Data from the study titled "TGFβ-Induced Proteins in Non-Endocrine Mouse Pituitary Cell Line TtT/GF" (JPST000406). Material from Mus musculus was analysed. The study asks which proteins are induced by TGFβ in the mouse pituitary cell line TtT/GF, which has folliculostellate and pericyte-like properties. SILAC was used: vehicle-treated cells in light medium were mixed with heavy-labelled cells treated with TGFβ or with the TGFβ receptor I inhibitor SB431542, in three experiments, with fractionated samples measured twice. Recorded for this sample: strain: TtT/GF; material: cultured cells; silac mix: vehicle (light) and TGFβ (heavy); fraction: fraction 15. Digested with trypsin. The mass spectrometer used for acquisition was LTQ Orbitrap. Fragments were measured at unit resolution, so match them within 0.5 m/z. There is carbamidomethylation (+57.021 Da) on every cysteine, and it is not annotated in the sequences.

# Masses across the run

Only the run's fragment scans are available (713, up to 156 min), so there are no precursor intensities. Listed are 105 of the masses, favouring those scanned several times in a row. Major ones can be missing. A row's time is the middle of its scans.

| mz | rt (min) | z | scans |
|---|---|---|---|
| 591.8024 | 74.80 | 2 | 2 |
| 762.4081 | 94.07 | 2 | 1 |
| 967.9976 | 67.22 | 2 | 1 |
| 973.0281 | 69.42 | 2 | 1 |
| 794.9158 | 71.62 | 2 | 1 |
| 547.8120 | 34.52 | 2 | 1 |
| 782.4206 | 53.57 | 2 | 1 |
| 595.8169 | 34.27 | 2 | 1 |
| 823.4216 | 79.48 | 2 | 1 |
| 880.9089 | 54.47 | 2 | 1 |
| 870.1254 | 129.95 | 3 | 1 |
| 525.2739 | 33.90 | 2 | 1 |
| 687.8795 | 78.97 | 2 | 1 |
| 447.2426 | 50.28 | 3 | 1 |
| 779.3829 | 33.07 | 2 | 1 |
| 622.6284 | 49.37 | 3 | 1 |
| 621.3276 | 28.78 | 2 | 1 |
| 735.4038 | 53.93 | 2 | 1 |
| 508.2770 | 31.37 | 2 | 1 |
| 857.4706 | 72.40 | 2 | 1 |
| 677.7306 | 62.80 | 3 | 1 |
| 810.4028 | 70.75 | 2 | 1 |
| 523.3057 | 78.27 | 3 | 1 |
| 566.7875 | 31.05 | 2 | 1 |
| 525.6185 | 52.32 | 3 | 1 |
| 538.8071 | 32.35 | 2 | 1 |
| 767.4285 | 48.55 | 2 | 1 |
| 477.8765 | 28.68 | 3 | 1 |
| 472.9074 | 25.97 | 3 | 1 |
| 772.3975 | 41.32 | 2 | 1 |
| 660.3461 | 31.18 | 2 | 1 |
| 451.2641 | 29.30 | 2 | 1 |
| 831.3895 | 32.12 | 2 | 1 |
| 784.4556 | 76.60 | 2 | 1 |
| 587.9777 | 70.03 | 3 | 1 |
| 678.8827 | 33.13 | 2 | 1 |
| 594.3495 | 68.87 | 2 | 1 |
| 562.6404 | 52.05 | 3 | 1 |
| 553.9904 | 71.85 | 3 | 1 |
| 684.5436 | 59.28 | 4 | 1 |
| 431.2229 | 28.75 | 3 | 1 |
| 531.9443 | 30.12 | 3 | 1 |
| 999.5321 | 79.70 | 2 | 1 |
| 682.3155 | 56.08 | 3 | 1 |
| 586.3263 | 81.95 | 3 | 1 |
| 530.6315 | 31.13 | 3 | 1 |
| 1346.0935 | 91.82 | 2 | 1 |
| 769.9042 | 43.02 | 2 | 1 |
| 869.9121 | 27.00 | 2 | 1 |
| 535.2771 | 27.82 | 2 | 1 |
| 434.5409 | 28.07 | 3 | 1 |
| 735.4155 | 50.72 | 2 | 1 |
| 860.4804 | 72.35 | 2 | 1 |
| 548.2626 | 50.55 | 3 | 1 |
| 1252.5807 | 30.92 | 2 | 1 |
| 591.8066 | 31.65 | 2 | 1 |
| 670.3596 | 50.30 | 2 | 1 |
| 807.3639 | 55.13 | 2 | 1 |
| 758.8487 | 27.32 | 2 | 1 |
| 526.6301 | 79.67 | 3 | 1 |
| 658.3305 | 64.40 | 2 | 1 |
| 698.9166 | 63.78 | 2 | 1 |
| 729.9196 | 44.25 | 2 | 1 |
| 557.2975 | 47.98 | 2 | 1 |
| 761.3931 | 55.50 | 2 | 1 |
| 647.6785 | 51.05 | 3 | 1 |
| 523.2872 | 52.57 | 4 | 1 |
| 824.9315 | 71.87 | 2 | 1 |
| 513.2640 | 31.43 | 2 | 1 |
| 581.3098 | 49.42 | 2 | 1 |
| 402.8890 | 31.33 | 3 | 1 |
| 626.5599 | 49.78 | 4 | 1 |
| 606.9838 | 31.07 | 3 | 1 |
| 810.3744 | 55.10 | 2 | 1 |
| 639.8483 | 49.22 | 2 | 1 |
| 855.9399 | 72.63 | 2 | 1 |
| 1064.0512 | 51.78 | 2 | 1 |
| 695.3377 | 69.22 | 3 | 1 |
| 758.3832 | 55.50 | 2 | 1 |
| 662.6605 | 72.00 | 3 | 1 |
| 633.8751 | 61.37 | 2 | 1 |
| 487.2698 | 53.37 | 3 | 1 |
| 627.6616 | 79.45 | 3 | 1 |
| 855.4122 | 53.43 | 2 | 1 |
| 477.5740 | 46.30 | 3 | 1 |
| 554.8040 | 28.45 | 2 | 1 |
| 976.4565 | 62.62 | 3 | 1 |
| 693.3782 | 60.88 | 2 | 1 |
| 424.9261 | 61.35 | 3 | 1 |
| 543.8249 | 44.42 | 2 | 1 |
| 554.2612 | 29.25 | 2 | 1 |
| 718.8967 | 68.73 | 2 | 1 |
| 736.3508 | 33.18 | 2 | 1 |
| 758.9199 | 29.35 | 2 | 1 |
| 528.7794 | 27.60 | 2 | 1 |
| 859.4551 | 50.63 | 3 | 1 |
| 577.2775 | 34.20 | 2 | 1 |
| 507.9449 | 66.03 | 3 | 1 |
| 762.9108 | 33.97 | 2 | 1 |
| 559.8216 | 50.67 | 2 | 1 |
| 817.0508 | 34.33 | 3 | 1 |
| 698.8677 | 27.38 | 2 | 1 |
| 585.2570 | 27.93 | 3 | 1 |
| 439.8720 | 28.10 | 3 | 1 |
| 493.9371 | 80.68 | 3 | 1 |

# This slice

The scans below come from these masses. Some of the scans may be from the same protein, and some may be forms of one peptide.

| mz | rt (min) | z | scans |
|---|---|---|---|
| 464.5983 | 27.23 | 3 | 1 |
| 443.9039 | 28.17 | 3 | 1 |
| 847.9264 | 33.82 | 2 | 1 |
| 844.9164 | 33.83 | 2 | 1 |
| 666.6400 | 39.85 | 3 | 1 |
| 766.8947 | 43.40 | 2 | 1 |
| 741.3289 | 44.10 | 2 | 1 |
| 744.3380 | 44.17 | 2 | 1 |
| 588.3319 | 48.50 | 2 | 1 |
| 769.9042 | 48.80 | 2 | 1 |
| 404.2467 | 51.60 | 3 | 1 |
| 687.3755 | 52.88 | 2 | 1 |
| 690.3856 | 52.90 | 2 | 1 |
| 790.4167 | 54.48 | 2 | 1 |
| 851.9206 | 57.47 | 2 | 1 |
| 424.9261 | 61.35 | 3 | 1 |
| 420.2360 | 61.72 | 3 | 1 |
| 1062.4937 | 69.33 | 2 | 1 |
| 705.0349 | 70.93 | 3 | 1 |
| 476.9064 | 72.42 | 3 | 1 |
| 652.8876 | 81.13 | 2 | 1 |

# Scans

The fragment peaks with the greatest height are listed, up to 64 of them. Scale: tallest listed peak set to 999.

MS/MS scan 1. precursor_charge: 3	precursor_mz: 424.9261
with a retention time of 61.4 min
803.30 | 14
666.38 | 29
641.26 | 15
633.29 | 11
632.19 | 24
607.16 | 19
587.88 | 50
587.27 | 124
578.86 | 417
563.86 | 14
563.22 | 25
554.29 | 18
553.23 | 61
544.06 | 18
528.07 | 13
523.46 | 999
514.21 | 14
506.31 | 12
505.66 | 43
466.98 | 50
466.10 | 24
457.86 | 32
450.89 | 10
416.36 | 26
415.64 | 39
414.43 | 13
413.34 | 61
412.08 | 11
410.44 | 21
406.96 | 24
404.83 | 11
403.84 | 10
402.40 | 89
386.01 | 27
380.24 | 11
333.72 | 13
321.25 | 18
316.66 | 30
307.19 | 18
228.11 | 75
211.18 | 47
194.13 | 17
ID: VQIEHISSLIK(+6) (high)
From: 26S proteasome non-ATPase regulatory subunit 11 (Psmd11, Q8BG32)
Peak identities:
228.11,b2
402.40,y7(2+)
523.46,y9(2+)
553.23,y5
554.29,y5 M+1
587.27,y10(2+)
607.16,b5
666.38,y6

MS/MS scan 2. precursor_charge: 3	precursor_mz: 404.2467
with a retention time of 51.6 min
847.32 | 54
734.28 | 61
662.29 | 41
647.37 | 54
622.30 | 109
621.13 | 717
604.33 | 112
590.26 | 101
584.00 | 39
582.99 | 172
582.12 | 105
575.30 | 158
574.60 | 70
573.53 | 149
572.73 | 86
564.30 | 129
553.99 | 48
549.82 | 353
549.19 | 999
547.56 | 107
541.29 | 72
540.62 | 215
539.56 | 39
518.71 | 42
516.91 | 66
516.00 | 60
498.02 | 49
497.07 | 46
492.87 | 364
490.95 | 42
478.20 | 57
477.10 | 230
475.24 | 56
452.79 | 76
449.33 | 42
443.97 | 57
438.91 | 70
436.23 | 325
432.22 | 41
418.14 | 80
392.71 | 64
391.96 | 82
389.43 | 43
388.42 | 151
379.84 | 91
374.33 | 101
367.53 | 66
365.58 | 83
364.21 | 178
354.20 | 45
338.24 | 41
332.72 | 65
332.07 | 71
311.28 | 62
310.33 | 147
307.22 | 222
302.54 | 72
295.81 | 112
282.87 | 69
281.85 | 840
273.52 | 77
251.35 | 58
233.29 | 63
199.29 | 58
ID: ILHLLGQEGPK(+6) (high)
From: Coatomer subunit gamma-1 (Copg1, Q9QZE5)
Peak identities:
295.81,b5(2+)
307.22,y3
364.21,b3
388.42,b7(2+)
436.23,y4
452.79,b8(2+)
492.87,y9(2+)
549.19,y10(2+)
564.30,y5
590.26,b5
604.33,y6-NH3
621.13,y6
622.30,y6 M+1
647.37,b6

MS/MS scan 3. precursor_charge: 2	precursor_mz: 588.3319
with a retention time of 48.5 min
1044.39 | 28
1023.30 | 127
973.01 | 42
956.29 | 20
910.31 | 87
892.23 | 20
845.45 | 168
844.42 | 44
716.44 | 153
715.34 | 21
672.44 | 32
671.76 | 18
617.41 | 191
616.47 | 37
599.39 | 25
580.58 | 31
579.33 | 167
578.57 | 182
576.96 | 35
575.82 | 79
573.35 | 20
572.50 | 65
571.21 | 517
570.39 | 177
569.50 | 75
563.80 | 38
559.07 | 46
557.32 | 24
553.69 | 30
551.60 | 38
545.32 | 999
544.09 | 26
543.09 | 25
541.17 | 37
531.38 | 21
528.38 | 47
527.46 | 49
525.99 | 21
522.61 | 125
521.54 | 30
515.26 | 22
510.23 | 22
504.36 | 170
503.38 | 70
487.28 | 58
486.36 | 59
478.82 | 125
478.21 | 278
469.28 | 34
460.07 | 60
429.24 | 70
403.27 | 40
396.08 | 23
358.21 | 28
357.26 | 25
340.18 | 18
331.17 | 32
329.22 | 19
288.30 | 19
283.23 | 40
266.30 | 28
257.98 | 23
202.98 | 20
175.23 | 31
ID: MAQEVLTHLK(+6) (high)
From: Exportin-1 (Xpo1, Q6P5F9)
Peak identities:
202.98,b2
266.30,y2
331.17,b3
403.27,y3
460.07,b4
478.21,y8-H2O(2+)
504.36,y4
522.61,y9(2+)
541.17,b5-H2O
559.07,b5
599.39,y5-H2O
617.41,y5
672.44,b6
716.44,y6
845.45,y7
910.31,b8
1023.30,b9
1044.39,y9

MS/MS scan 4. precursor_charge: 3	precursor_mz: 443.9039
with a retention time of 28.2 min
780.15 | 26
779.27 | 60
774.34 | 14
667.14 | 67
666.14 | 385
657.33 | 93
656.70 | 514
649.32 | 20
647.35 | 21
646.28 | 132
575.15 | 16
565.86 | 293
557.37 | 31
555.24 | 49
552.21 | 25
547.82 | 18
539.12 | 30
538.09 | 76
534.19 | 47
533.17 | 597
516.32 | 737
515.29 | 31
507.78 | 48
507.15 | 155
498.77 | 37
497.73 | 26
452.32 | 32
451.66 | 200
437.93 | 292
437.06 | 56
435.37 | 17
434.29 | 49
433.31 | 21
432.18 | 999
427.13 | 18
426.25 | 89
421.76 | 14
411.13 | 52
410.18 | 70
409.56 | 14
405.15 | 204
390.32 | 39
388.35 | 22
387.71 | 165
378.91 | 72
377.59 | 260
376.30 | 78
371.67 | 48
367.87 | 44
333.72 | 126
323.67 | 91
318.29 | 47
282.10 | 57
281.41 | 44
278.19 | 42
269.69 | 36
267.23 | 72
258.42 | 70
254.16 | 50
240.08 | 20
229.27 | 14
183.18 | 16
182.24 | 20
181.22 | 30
ID: QAVEQQIQSHR(+6) (high)
From: Kinesin-1 heavy chain (Kif5b, Q61768)
Peak identities:
282.10,b3-NH3
323.67,y5(2+)
333.72,b6-H2O(2+)
377.59,y9(3+)
387.71,y6(2+)
405.15,y3
410.18,b4-H2O
437.93,precursor-H2O(3+)
451.66,y7(2+)
507.15,b9(2+) or y8-H2O(2+)
516.32,y8(2+)
533.17,y4
534.19,y4 M+1
565.86,y9(2+)
646.28,y5
647.35,y5 M+1
774.34,y6

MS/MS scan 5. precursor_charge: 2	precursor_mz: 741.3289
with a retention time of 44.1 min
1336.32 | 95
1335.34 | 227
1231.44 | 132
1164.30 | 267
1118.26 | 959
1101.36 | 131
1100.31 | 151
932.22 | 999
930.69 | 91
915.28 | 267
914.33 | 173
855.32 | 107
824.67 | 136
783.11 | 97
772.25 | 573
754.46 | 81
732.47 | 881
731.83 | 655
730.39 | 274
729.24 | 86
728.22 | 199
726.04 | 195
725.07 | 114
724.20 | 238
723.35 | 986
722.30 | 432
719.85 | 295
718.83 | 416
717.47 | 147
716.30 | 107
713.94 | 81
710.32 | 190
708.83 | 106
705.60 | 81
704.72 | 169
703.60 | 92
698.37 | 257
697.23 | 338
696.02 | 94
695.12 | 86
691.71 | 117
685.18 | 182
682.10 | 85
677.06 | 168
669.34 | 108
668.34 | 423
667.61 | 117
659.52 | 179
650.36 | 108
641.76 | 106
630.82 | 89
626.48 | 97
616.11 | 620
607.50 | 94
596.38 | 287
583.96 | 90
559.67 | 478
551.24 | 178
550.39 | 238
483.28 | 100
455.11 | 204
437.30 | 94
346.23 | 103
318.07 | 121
ID: YSIWCSTEHGNK (high)
From: YTH domain-containing family protein 1 (Ythdf1, P59326) (or a close relative)
Peak identities:
318.07,y3
455.11,y4
559.67,y9(2+)
583.96,y5
616.11,y10(2+)
668.34,b11(2+)
682.10,a5
685.18,y6
710.32,b5
732.47,precursor-H2O(2+)
772.25,y7
932.22,y8
1100.31,y9-H2O
1101.36,y9-H2O M+1
1118.26,y9
1164.30,b9
1231.44,y10
1335.34,b11
1336.32,b11 M+1

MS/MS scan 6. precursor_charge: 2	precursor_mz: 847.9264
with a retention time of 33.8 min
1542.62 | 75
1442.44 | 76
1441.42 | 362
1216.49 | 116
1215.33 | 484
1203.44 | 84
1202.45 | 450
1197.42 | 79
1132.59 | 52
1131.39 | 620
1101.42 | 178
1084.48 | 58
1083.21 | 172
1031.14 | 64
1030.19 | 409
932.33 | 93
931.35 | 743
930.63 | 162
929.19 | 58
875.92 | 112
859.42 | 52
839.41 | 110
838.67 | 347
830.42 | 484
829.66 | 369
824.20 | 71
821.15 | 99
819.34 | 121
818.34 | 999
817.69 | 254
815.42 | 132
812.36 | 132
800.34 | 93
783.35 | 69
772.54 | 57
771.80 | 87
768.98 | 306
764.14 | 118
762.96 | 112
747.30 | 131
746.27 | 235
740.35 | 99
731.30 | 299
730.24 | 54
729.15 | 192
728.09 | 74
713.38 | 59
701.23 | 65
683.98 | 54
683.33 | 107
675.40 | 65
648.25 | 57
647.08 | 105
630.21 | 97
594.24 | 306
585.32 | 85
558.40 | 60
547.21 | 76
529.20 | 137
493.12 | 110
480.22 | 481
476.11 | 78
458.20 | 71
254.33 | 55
ID: ASGNYATVISHNPETK(+6) (high)
From: Large ribosomal subunit protein uL2 (Rpl8, P62918)
Peak identities:
476.11,b5-NH3
480.22,y4
493.12,b5
547.21,b6-NH3
594.24,y5
647.08,b7-H2O
683.33,y12(2+)
713.38,y6-H2O
731.30,y6
740.35,y13(2+)
746.27,b8-H2O
747.30,b8-H2O M+1
764.14,b8
768.98,y14(2+)
771.80,b15(2+)
800.34,y7-H2O
812.36,y15(2+)
818.34,y7
819.34,y7 M+1
838.67,precursor-H2O(2+)
859.42,b9-H2O
931.35,y8
932.33,y8 M+1
1030.19,y9
1031.14,y9 M+1
1083.21,b11-H2O
1084.48,b11-NH3
1101.42,b11
1131.39,y10
1132.59,y10 M+1
1197.42,b12-H2O
1202.45,y11
1203.44,y11 M+1
1215.33,b12
1216.49,b12 M+1
1441.42,b14
1442.44,b14 M+1
1542.62,b15

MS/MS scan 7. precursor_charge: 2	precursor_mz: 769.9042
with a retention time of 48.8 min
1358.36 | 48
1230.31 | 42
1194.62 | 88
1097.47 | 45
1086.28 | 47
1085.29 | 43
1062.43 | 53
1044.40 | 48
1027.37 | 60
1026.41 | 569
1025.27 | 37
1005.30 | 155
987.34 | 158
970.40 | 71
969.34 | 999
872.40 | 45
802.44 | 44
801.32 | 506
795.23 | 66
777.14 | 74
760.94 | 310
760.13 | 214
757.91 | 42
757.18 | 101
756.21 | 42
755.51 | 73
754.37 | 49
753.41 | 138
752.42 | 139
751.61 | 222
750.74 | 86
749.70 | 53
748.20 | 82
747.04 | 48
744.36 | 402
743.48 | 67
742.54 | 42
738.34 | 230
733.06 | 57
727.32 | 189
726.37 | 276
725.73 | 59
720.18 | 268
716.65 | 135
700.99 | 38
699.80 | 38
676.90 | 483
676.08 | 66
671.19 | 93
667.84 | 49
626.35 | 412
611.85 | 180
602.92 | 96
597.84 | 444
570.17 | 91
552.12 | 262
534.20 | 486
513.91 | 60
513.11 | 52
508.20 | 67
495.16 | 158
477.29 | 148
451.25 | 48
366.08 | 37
ID: GETGPAGPAGPIGPAGAR(+6) (high)
From: Collagen alpha-1(I) chain (Col1a1, P11087)
Peak identities:
477.29,y5
495.16,b6-H2O
513.11,b6
513.91,y12(2+)
534.20,y6
552.12,b7-H2O
570.17,b7
597.84,y14(2+)
626.35,y15(2+)
676.90,y16(2+)
720.18,b9-H2O
726.37,y8-H2O
738.34,b9
744.36,y8
760.94,precursor-H2O(2+)
777.14,b10-H2O
795.23,b10
801.32,y9
802.44,y9 M+1
872.40,y10
969.34,y11
970.40,y11 M+1
987.34,b12-H2O
1005.30,b12
1026.41,y12
1027.37,y12 M+1
1044.40,b13-H2O
1062.43,b13
1097.47,y13
1194.62,y14
1230.31,b15
1358.36,b17

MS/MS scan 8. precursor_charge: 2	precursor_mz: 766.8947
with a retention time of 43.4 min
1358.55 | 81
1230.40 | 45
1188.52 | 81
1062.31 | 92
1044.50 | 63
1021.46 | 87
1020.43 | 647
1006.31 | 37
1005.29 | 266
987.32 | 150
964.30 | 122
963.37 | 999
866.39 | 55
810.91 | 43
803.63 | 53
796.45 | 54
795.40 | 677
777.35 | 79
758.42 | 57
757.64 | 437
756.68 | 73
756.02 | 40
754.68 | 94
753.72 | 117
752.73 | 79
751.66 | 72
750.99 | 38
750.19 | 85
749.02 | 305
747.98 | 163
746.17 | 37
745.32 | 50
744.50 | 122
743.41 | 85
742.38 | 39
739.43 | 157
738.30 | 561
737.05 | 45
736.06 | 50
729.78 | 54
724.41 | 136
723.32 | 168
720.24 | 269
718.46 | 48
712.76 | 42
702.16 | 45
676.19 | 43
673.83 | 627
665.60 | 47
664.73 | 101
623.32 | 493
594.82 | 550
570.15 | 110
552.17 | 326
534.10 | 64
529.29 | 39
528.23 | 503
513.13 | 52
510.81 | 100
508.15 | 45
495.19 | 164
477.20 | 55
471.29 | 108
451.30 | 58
Compared with scan 7, the neutral mass is about 6.02 Da lighter. Recurring here: that scan's b6, b7, b12, b13, b15 and b17. Moved by the same mass: scan 7's y5 to 471.29, y6 to 528.23, y9 to 795.40, y10 to 866.39, y11 to 963.37.
ID: GETGPAGPAGPIGPAGAR (high)
From: Collagen alpha-1(I) chain (Col1a1, P11087)
Peak identities:
471.29,y5
495.19,b6-H2O
510.81,y12(2+)
513.13,b6
528.23,y6
529.29,y6 M+1
552.17,b7-H2O
570.15,b7
594.82,y14(2+)
623.32,y7-H2O or y15(2+)
673.83,y16(2+)
720.24,b9-H2O or y8-H2O
738.30,y8 or b9
757.64,precursor-H2O(2+)
795.40,y9
796.45,y9 M+1
866.39,y10
963.37,y11
964.30,y11 M+1
987.32,b12-H2O
1005.29,b12
1006.31,b12 M+1
1020.43,y12
1021.46,y12 M+1
1044.50,b13-H2O
1062.31,b13
1188.52,y14
1230.40,b15
1358.55,b17

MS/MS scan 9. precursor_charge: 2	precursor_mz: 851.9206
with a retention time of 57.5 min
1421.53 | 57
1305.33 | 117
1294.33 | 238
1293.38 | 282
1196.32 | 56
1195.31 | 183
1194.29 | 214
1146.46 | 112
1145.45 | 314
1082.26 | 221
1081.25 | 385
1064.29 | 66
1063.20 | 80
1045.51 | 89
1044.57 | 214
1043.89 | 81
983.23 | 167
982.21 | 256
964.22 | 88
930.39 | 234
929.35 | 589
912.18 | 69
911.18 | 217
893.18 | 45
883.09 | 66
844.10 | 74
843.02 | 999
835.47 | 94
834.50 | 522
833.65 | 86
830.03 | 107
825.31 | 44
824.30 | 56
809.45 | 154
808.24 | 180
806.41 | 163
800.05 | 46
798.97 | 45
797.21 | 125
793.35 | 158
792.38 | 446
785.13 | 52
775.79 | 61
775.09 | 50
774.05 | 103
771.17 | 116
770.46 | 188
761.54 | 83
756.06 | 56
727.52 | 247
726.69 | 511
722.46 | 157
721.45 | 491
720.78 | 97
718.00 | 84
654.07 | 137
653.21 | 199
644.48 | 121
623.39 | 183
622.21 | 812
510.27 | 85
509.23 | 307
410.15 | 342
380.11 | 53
ID: YSFCTDHAVLVQTR(+6) (high)
From: Fibronectin (Fn1, P11276)
Peak identities:
380.11,b3-H2O
410.15,y3
509.23,y4
510.27,y4 M+1
622.21,y5
623.39,y5 M+1
653.21,y11(2+)
721.45,y6
722.46,y6 M+1
726.69,y12(2+)
756.06,b6-H2O
770.46,y13(2+)
774.05,b6
775.09,b6 M+1
792.38,y7
793.35,y7 M+1
843.02,precursor-H2O(2+)
883.09,a7
893.18,b7-H2O
911.18,b7
912.18,b7 M+1
929.35,y8
930.39,y8 M+1
964.22,b8-H2O
982.21,b8
983.23,b8 M+1
1044.57,y9
1045.51,y9 M+1
1063.20,b9-H2O
1064.29,b9-H2O M+1
1081.25,b9
1082.26,b9 M+1
1145.45,y10
1146.46,y10 M+1
1194.29,b10
1195.31,b10 M+1
1293.38,b11
1294.33,b11 M+1
1305.33,y11
1421.53,b12

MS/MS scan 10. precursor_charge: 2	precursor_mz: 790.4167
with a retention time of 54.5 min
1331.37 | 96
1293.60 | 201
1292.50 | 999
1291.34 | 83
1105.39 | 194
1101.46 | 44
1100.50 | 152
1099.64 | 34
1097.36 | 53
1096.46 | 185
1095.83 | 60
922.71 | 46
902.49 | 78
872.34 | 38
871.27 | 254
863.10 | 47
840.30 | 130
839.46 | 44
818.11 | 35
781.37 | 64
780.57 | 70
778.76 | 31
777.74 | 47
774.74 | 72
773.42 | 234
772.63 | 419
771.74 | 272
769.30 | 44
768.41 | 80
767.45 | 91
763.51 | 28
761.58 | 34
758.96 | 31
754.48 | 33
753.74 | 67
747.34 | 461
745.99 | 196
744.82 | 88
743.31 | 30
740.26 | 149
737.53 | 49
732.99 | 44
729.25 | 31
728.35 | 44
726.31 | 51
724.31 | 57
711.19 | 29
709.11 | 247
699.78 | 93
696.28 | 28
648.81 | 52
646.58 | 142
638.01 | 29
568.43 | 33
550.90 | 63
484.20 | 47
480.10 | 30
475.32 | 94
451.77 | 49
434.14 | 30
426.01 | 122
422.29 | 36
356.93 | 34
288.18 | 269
ID: GGK(+6)PEPPAMPQPVPTA (high)
From: Small ribosomal subunit protein uS3 (Rps3, P62908)
Peak identities:
288.18,y3
484.20,y5
709.11,y7
740.26,b8
745.99,b15(2+)
840.30,y8
871.27,b9
872.34,b9 M+1
1096.46,b11
1097.36,b11 M+1
1105.39,y11
1292.50,b13
1293.60,b13 M+1
1331.37,y13

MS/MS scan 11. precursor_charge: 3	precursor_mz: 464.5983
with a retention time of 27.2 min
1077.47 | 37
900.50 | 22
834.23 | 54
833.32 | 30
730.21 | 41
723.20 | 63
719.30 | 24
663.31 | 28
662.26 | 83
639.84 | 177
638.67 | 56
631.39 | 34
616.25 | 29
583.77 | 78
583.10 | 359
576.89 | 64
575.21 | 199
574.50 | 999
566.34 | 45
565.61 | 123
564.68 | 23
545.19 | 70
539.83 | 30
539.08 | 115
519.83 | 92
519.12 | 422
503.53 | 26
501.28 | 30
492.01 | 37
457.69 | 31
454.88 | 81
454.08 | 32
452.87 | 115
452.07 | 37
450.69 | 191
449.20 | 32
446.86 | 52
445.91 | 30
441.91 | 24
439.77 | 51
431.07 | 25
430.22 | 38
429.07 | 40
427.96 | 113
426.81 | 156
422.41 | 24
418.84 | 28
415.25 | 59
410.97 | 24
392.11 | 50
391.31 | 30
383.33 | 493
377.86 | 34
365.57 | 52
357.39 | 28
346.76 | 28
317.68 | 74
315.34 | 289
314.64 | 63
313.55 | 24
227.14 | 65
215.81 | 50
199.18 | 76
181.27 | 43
ID: LLQHGINADDK(+6)R(+6) (high)
From: Importin-9 (Ipo9, Q91YE6)
Peak identities:
199.18,a2
227.14,b2
315.34,y2
383.33,y10-H2O(3+)
422.41,y7(2+)
426.81,y11(3+)
450.69,y8(2+)
519.12,y9(2+)
539.08,b10(2+)
545.19,y4
574.50,y10-H2O(2+)
583.10,y10(2+)
616.25,y5
639.84,y11(2+)
662.26,b6
663.31,b6 M+1
730.21,y6
900.50,y8
1077.47,b10

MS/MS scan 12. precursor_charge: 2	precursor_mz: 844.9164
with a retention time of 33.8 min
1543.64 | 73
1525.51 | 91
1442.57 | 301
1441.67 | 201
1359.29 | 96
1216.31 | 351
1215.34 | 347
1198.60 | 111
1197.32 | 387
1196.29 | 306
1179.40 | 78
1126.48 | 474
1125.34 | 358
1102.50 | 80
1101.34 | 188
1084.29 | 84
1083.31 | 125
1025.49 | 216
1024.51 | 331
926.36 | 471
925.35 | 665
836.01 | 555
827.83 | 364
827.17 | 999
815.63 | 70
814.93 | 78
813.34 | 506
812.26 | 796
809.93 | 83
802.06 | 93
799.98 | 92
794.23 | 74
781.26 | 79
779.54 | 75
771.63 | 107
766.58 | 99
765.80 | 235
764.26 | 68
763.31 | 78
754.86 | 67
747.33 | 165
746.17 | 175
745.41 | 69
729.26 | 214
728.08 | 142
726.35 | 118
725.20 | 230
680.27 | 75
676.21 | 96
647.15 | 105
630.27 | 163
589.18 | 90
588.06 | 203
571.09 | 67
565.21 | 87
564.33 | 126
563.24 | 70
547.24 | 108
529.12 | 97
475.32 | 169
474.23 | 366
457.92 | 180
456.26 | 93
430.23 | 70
Compared with scan 6, the neutral mass is about 6.02 Da lighter. The peaks in common include scan 6's b11, b12 and b14. Moved by the same mass: scan 6's y4 to 474.23, y5 to 588.06, y6 to 725.20, y7 to 812.26, y8 to 925.35.
ID: ASGNYATVISHNPETK (high)
From: Large ribosomal subunit protein uL2 (Rpl8, P62918)
Peak identities:
474.23,y4
547.24,b6-NH3
563.24,y10(2+)
564.33,b6
571.09,y5-NH3
588.06,y5
589.18,y5 M+1
647.15,b7-H2O
680.27,y12(2+)
725.20,y6
726.35,y6 M+1
746.17,b8-H2O
765.80,y14(2+)
794.23,y7-H2O
812.26,y7
813.34,y7 M+1
836.01,precursor-H2O(2+)
925.35,y8
926.36,y8 M+1
1024.51,y9
1025.49,y9 M+1
1083.31,b11-H2O
1084.29,b11-H2O M+1
1101.34,b11
1102.50,b11 M+1
1125.34,y10
1179.40,y11-NH3
1196.29,y11
1215.34,b12
1441.67,b14
1525.51,b15-NH3

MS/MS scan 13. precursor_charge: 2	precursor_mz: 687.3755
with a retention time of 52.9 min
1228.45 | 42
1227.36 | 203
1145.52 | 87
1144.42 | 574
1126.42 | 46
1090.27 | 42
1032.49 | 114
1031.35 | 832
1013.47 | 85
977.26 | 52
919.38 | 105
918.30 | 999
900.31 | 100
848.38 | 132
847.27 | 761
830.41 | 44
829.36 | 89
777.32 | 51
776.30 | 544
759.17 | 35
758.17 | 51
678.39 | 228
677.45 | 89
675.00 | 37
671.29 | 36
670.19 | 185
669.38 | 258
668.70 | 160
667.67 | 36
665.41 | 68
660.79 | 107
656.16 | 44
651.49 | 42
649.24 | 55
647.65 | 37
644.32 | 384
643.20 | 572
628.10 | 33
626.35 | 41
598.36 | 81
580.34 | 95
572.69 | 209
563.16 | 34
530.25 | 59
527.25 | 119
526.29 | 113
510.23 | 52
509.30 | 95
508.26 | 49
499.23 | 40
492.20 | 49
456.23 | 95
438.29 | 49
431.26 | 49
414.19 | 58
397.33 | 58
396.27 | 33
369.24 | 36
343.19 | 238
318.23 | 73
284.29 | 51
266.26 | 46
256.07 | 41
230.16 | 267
ID: TQILAASYELHK (high)
From: Spectrin beta chain, non-erythrocytic 1 (Sptbn1, Q62261)
Peak identities:
230.16,b2
284.29,y2
343.19,b3
397.33,y3
438.29,b4-H2O
456.23,b4
499.23,a5
508.26,y4-H2O
509.30,b5-H2O
526.29,y4
527.25,b5
572.69,y10(2+)
580.34,b6-H2O
598.36,b6
678.39,precursor-H2O(2+)
758.17,y6-H2O
776.30,y6
777.32,y6 M+1
829.36,y7-H2O
847.27,y7
900.31,y8-H2O
918.30,y8
919.38,y8 M+1
977.26,b9
1013.47,y9-H2O
1031.35,y9
1032.49,y9 M+1
1126.42,y10-H2O
1144.42,y10
1145.52,y10 M+1
1227.36,b11
1228.45,b11 M+1

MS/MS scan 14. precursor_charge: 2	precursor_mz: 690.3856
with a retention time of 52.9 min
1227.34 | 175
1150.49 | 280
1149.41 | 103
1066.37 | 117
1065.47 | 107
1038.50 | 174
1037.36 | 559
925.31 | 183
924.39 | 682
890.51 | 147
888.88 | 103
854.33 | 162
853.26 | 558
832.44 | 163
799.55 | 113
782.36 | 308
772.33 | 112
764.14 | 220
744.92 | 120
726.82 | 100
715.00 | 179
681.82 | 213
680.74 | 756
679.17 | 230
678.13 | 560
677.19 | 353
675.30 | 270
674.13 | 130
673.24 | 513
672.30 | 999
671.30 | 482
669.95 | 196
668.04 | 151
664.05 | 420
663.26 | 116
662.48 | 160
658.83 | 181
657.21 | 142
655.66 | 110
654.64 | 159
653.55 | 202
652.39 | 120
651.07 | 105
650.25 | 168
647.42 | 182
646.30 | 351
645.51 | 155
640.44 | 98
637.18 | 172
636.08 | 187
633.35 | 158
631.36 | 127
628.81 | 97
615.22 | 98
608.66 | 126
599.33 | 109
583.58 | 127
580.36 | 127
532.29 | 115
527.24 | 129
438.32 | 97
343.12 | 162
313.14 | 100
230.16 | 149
Relative to scan 13, this peptide measures about 6.02 Da heavier. Shared peaks include scan 13's b2, b3, b5 and b11. Moved by the same mass: scan 13's y4 to 532.29, y6 to 782.36, y7 to 853.26, y8 to 924.39, y9 to 1037.36.
ID: TQILAASYELHK(+6) (high)
From: Spectrin beta chain, non-erythrocytic 1 (Sptbn1, Q62261)
Peak identities:
230.16,b2
343.12,b3
527.24,b5
532.29,y4
677.19,y5-H2O
782.36,y6
853.26,y7
854.33,y7 M+1
924.39,y8
925.31,y8 M+1
1037.36,y9
1038.50,y9 M+1
1150.49,y10
1227.34,b11

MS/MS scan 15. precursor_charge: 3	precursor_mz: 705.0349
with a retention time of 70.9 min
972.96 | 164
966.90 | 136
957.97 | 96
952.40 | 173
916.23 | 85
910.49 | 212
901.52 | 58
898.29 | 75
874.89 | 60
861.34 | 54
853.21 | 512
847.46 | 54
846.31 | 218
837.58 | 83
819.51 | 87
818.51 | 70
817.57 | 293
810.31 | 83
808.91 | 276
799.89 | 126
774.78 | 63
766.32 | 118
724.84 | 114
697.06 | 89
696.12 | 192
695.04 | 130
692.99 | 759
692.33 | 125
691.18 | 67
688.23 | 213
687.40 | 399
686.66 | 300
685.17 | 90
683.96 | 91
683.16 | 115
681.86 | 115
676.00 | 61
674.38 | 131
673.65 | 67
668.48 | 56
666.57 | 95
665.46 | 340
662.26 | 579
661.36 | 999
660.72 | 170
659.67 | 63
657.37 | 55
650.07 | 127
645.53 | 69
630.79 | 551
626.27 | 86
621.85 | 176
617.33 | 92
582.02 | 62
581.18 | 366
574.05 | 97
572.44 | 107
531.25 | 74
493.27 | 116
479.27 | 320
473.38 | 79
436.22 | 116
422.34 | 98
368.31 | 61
ID: VIHGNPSGVDNAVSTWGGALR(+6) (high)
From: Mevalonate kinase (Mvk, Q9R008)
Peak identities:
422.34,y4
479.27,y5
581.18,b12(2+)
621.85,b13-H2O(2+)
630.79,b13(2+)
665.46,y6
666.57,y6 M+1
674.38,b14(2+)
724.84,b15(2+)
766.32,y7
846.31,b17(2+)
853.21,y8
861.34,b9
874.89,b18(2+)
901.52,b19-H2O(2+)
910.49,b19(2+)
952.40,y9
966.90,b20(2+)

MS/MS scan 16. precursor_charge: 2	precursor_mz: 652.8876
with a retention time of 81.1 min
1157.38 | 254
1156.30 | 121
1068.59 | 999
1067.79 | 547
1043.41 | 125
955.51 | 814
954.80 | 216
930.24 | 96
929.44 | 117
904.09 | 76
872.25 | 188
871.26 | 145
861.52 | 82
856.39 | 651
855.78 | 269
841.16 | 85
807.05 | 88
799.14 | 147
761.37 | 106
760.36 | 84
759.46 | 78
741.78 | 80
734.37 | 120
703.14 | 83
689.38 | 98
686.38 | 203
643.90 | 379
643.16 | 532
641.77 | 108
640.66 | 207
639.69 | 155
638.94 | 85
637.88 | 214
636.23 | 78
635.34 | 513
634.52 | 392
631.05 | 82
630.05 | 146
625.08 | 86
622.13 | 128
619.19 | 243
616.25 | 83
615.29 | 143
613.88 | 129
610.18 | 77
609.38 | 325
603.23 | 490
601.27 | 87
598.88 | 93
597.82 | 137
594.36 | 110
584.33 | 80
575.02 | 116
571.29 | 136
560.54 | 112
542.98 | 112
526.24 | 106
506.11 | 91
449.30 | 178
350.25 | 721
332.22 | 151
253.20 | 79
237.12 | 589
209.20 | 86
ID: VHLVGIDIFTGK(+6) (high)
From: Eukaryotic translation initiation factor 5A-1 (Eif5a, P63242) (or a close relative)
Peak identities:
209.20,a2
237.12,b2
332.22,b3-H2O
350.25,b3
449.30,b4
506.11,b5
571.29,y5
601.27,b6-H2O
603.23,y11(2+)
619.19,b6
643.90,precursor-H2O(2+)
686.38,y6
734.37,b7
856.39,y8
955.51,y9
1068.59,y10

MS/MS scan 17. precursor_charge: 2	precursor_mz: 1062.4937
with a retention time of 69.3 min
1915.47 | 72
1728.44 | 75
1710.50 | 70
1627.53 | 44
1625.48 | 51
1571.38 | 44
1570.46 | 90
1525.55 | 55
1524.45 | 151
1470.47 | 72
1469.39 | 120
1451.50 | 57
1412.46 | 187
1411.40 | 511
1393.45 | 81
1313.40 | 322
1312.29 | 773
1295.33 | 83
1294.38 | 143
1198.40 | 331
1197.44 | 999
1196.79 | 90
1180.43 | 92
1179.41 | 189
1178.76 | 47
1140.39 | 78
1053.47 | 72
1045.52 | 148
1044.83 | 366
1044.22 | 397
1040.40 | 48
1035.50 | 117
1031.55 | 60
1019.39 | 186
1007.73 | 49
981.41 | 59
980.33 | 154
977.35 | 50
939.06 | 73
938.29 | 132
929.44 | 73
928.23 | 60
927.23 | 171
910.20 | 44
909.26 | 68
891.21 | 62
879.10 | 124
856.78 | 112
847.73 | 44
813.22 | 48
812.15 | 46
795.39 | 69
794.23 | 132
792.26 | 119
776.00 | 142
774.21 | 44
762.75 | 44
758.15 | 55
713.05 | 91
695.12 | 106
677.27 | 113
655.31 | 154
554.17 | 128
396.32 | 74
ID: FTYSTLVDGCTSHTGTWGK(+6) (high)
From: Collagen alpha-1(I) chain (Col1a1, P11087)
Peak identities:
554.17,y5
655.31,y6
695.12,b6-H2O
713.05,b6
762.75,y14(2+)
774.21,y7-H2O
792.26,y7
794.23,b7-H2O
795.39,b7-H2O M+1
812.15,b7
813.22,y15(2+)
847.73,y16-H2O(2+)
856.78,y16(2+)
879.10,y8
909.26,b8-H2O
910.20,b8-H2O M+1
927.23,b8
928.23,b8 M+1
929.44,y17-H2O(2+)
938.29,y17(2+)
980.33,y9
981.41,y9 M+1
1053.47,precursor-H2O(2+)
1140.39,y10
1179.41,y11-H2O
1180.43,y11-H2O M+1
1197.44,y11
1198.40,y11 M+1
1294.38,y12-H2O
1295.33,y12-H2O M+1
1312.29,y12
1313.40,y12 M+1
1393.45,y13-H2O
1411.40,y13
1412.46,y13 M+1
1451.50,b13-H2O
1469.39,b13
1470.47,b13 M+1
1524.45,y14
1525.55,y14 M+1
1570.46,b14
1571.38,b14 M+1
1625.48,y15
1627.53,b15
1710.50,b16-H2O
1728.44,b16

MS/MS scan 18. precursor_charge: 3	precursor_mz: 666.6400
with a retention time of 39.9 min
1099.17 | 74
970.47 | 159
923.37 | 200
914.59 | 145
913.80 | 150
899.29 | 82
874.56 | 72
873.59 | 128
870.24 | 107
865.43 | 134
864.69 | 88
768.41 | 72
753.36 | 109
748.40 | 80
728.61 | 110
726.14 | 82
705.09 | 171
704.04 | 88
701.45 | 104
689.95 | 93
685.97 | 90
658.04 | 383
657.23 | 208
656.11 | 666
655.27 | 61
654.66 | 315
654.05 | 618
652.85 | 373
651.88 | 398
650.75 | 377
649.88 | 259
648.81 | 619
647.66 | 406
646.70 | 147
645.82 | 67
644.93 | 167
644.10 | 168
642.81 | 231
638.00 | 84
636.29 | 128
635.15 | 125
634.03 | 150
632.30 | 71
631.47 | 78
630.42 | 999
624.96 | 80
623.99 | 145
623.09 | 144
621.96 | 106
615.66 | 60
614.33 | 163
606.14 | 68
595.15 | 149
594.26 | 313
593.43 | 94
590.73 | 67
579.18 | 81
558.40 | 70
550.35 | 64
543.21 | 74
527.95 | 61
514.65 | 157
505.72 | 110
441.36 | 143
ID: AMHQAQTMEGCSSPMVVK(+6) (medium)
From: CUGBP Elav-like family member 1 (Celf1, P28659), if the peptide is right
Peak identities:
514.65,b9(2+)
543.21,b10(2+)
550.35,y10(2+)
579.18,y5
615.66,y11(2+)
701.45,b13-H2O(2+)
753.36,y7
768.41,b7
899.29,b8
923.37,b17(2+)
970.47,y9

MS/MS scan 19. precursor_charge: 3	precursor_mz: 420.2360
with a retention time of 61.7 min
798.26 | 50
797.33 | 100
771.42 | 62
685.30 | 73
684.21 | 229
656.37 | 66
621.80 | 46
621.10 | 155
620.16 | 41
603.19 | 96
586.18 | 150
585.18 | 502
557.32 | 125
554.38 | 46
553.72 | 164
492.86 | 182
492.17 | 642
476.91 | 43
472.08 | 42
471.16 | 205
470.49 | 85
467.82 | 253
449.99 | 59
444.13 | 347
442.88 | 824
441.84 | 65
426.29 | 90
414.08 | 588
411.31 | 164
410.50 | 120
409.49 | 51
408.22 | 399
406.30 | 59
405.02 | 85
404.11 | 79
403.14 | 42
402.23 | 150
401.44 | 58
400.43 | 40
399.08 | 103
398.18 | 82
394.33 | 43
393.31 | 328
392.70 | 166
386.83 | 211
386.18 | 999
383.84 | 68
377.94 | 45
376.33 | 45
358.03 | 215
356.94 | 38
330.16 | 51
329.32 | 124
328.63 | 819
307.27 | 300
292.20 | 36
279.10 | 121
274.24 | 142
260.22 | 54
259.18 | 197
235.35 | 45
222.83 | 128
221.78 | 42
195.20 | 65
ID: QM(ox)VIDVLHPGK(+6) (high)
From: Small ribosomal subunit protein eS24 (Rps24, P62849)
Peak identities:
222.83,y4(2+)
279.10,y5(2+)
307.27,y3
328.63,y6(2+) or y9(3+)
386.18,y7(2+)
408.22,b7(2+)
426.29,y4-H2O
442.88,y8(2+)
467.82,b8-H2O(2+)
471.16,b4-NH3
472.08,b4-NH3 M+1
476.91,b8(2+)
492.17,y9(2+)
553.72,b10(2+)
557.32,y5
603.19,b5
656.37,y6
771.42,y7

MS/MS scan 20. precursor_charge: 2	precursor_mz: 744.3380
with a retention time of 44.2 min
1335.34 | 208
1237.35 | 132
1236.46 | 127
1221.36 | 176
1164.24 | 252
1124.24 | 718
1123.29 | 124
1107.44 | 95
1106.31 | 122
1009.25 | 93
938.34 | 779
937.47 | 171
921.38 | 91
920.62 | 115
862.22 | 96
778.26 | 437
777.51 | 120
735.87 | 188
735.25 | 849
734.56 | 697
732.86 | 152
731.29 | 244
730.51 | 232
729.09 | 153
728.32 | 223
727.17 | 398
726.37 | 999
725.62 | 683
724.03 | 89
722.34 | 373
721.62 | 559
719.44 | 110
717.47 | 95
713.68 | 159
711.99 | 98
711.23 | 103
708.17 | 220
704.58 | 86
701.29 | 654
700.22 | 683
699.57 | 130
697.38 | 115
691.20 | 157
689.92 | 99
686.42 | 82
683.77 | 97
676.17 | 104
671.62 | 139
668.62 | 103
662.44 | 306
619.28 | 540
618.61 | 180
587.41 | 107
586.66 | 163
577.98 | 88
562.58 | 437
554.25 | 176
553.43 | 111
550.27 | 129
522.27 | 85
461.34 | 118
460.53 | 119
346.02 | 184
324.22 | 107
Compared with scan 5, the neutral mass is about 6.02 Da heavier. Recurring here: that scan's b9 and b11. Moved by the same mass: scan 5's y3 to 324.22, y6 to 691.20, y7 to 778.26, y8 to 938.34, y9 to 1124.24.
ID: YSIWCSTEHGNK(+6) (high)
From: YTH domain-containing family protein 1 (Ythdf1, P59326) (or a close relative)
Peak identities:
324.22,y3
346.02,b3-H2O or y6(2+)
522.27,a4
550.27,b4
562.58,y9(2+)
619.28,y10(2+)
691.20,y6
735.25,precursor-H2O(2+)
778.26,y7
938.34,y8
1009.25,b8-H2O
1106.31,y9-H2O
1107.44,y9-H2O M+1
1124.24,y9
1164.24,b9
1221.36,b10
1237.35,y10
1335.34,b11

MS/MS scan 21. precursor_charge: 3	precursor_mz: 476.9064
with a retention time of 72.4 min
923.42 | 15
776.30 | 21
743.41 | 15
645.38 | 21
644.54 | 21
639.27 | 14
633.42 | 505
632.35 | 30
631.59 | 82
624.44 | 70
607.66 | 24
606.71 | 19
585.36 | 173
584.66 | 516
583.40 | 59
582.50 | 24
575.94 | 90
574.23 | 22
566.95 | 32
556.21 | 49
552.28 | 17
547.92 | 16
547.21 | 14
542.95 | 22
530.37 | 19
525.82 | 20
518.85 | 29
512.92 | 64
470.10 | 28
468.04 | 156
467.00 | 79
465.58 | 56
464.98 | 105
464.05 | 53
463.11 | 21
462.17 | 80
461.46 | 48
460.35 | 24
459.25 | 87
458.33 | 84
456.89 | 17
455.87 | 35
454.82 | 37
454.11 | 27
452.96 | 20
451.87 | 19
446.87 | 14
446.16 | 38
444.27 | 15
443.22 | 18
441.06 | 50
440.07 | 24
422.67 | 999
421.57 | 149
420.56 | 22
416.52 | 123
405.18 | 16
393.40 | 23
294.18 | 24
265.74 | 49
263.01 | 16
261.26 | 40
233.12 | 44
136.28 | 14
ID: YPGSTFMDHVLR(+6) (high)
From: ATP-citrate synthase (Acly, Q91V92)
Peak identities:
233.12,a2
261.26,b2
294.18,y2
393.40,y3
422.67,y11(3+)
462.17,y7(2+)
512.92,y8(2+)
518.85,b9(2+)
556.21,y9(2+)
575.94,y10-H2O(2+)
584.66,y10(2+)
633.42,y11(2+)
645.38,y5
776.30,y6

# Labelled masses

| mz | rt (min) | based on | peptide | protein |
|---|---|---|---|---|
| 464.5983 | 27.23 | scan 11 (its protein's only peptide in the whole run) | LLQHGINADDK(+6)R(+6) | Ipo9 (rests on one peptide) |
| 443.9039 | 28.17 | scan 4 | QAVEQQIQSHR(+6) | Kif5b |
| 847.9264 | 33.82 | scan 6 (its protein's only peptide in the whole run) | ASGNYATVISHNPETK(+6) | Rpl8 (rests on one peptide) |
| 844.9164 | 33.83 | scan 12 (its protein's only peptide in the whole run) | ASGNYATVISHNPETK | Rpl8 (rests on one peptide) |
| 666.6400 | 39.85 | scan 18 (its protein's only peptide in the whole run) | AMHQAQTMEGCSSPMVVK(+6) (uncertain) | Celf1, if the peptide is right (rests on one peptide) |
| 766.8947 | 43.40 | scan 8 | GETGPAGPAGPIGPAGAR | Col1a1 |
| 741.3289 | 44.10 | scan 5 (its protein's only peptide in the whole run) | YSIWCSTEHGNK | Ythdf1 (or a close relative) (rests on one peptide) |
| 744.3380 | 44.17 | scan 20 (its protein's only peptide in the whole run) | YSIWCSTEHGNK(+6) | Ythdf1 (or a close relative) (rests on one peptide) |
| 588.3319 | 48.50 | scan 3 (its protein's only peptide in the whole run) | MAQEVLTHLK(+6) | Xpo1 (rests on one peptide) |
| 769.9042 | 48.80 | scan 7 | GETGPAGPAGPIGPAGAR(+6) | Col1a1 |
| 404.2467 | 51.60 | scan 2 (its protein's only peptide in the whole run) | ILHLLGQEGPK(+6) | Copg1 (rests on one peptide) |
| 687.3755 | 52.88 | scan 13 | TQILAASYELHK | Sptbn1 |
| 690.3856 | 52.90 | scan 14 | TQILAASYELHK(+6) | Sptbn1 |
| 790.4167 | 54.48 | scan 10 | GGK(+6)PEPPAMPQPVPTA | Rps3 |
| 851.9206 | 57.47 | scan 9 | YSFCTDHAVLVQTR(+6) | Fn1 |
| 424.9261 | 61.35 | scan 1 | VQIEHISSLIK(+6) | Psmd11 |
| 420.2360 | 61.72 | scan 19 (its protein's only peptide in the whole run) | QM(ox)VIDVLHPGK(+6) | Rps24 (rests on one peptide) |
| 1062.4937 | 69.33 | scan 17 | FTYSTLVDGCTSHTGTWGK(+6) | Col1a1 |
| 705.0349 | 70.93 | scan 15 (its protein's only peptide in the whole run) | VIHGNPSGVDNAVSTWGGALR(+6) | Mvk (rests on one peptide) |
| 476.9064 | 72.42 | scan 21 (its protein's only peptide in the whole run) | YPGSTFMDHVLR(+6) | Acly (rests on one peptide) |
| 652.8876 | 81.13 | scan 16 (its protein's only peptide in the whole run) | VHLVGIDIFTGK(+6) | Eif5a (or a close relative) (rests on one peptide) |

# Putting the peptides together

- Scans 7, 8 and 17: 2 peptides of Collagen alpha-1(I) chain (Col1a1, P11087). These scans cover residues 1056-1073 and 1395-1413 of its 1453 residues.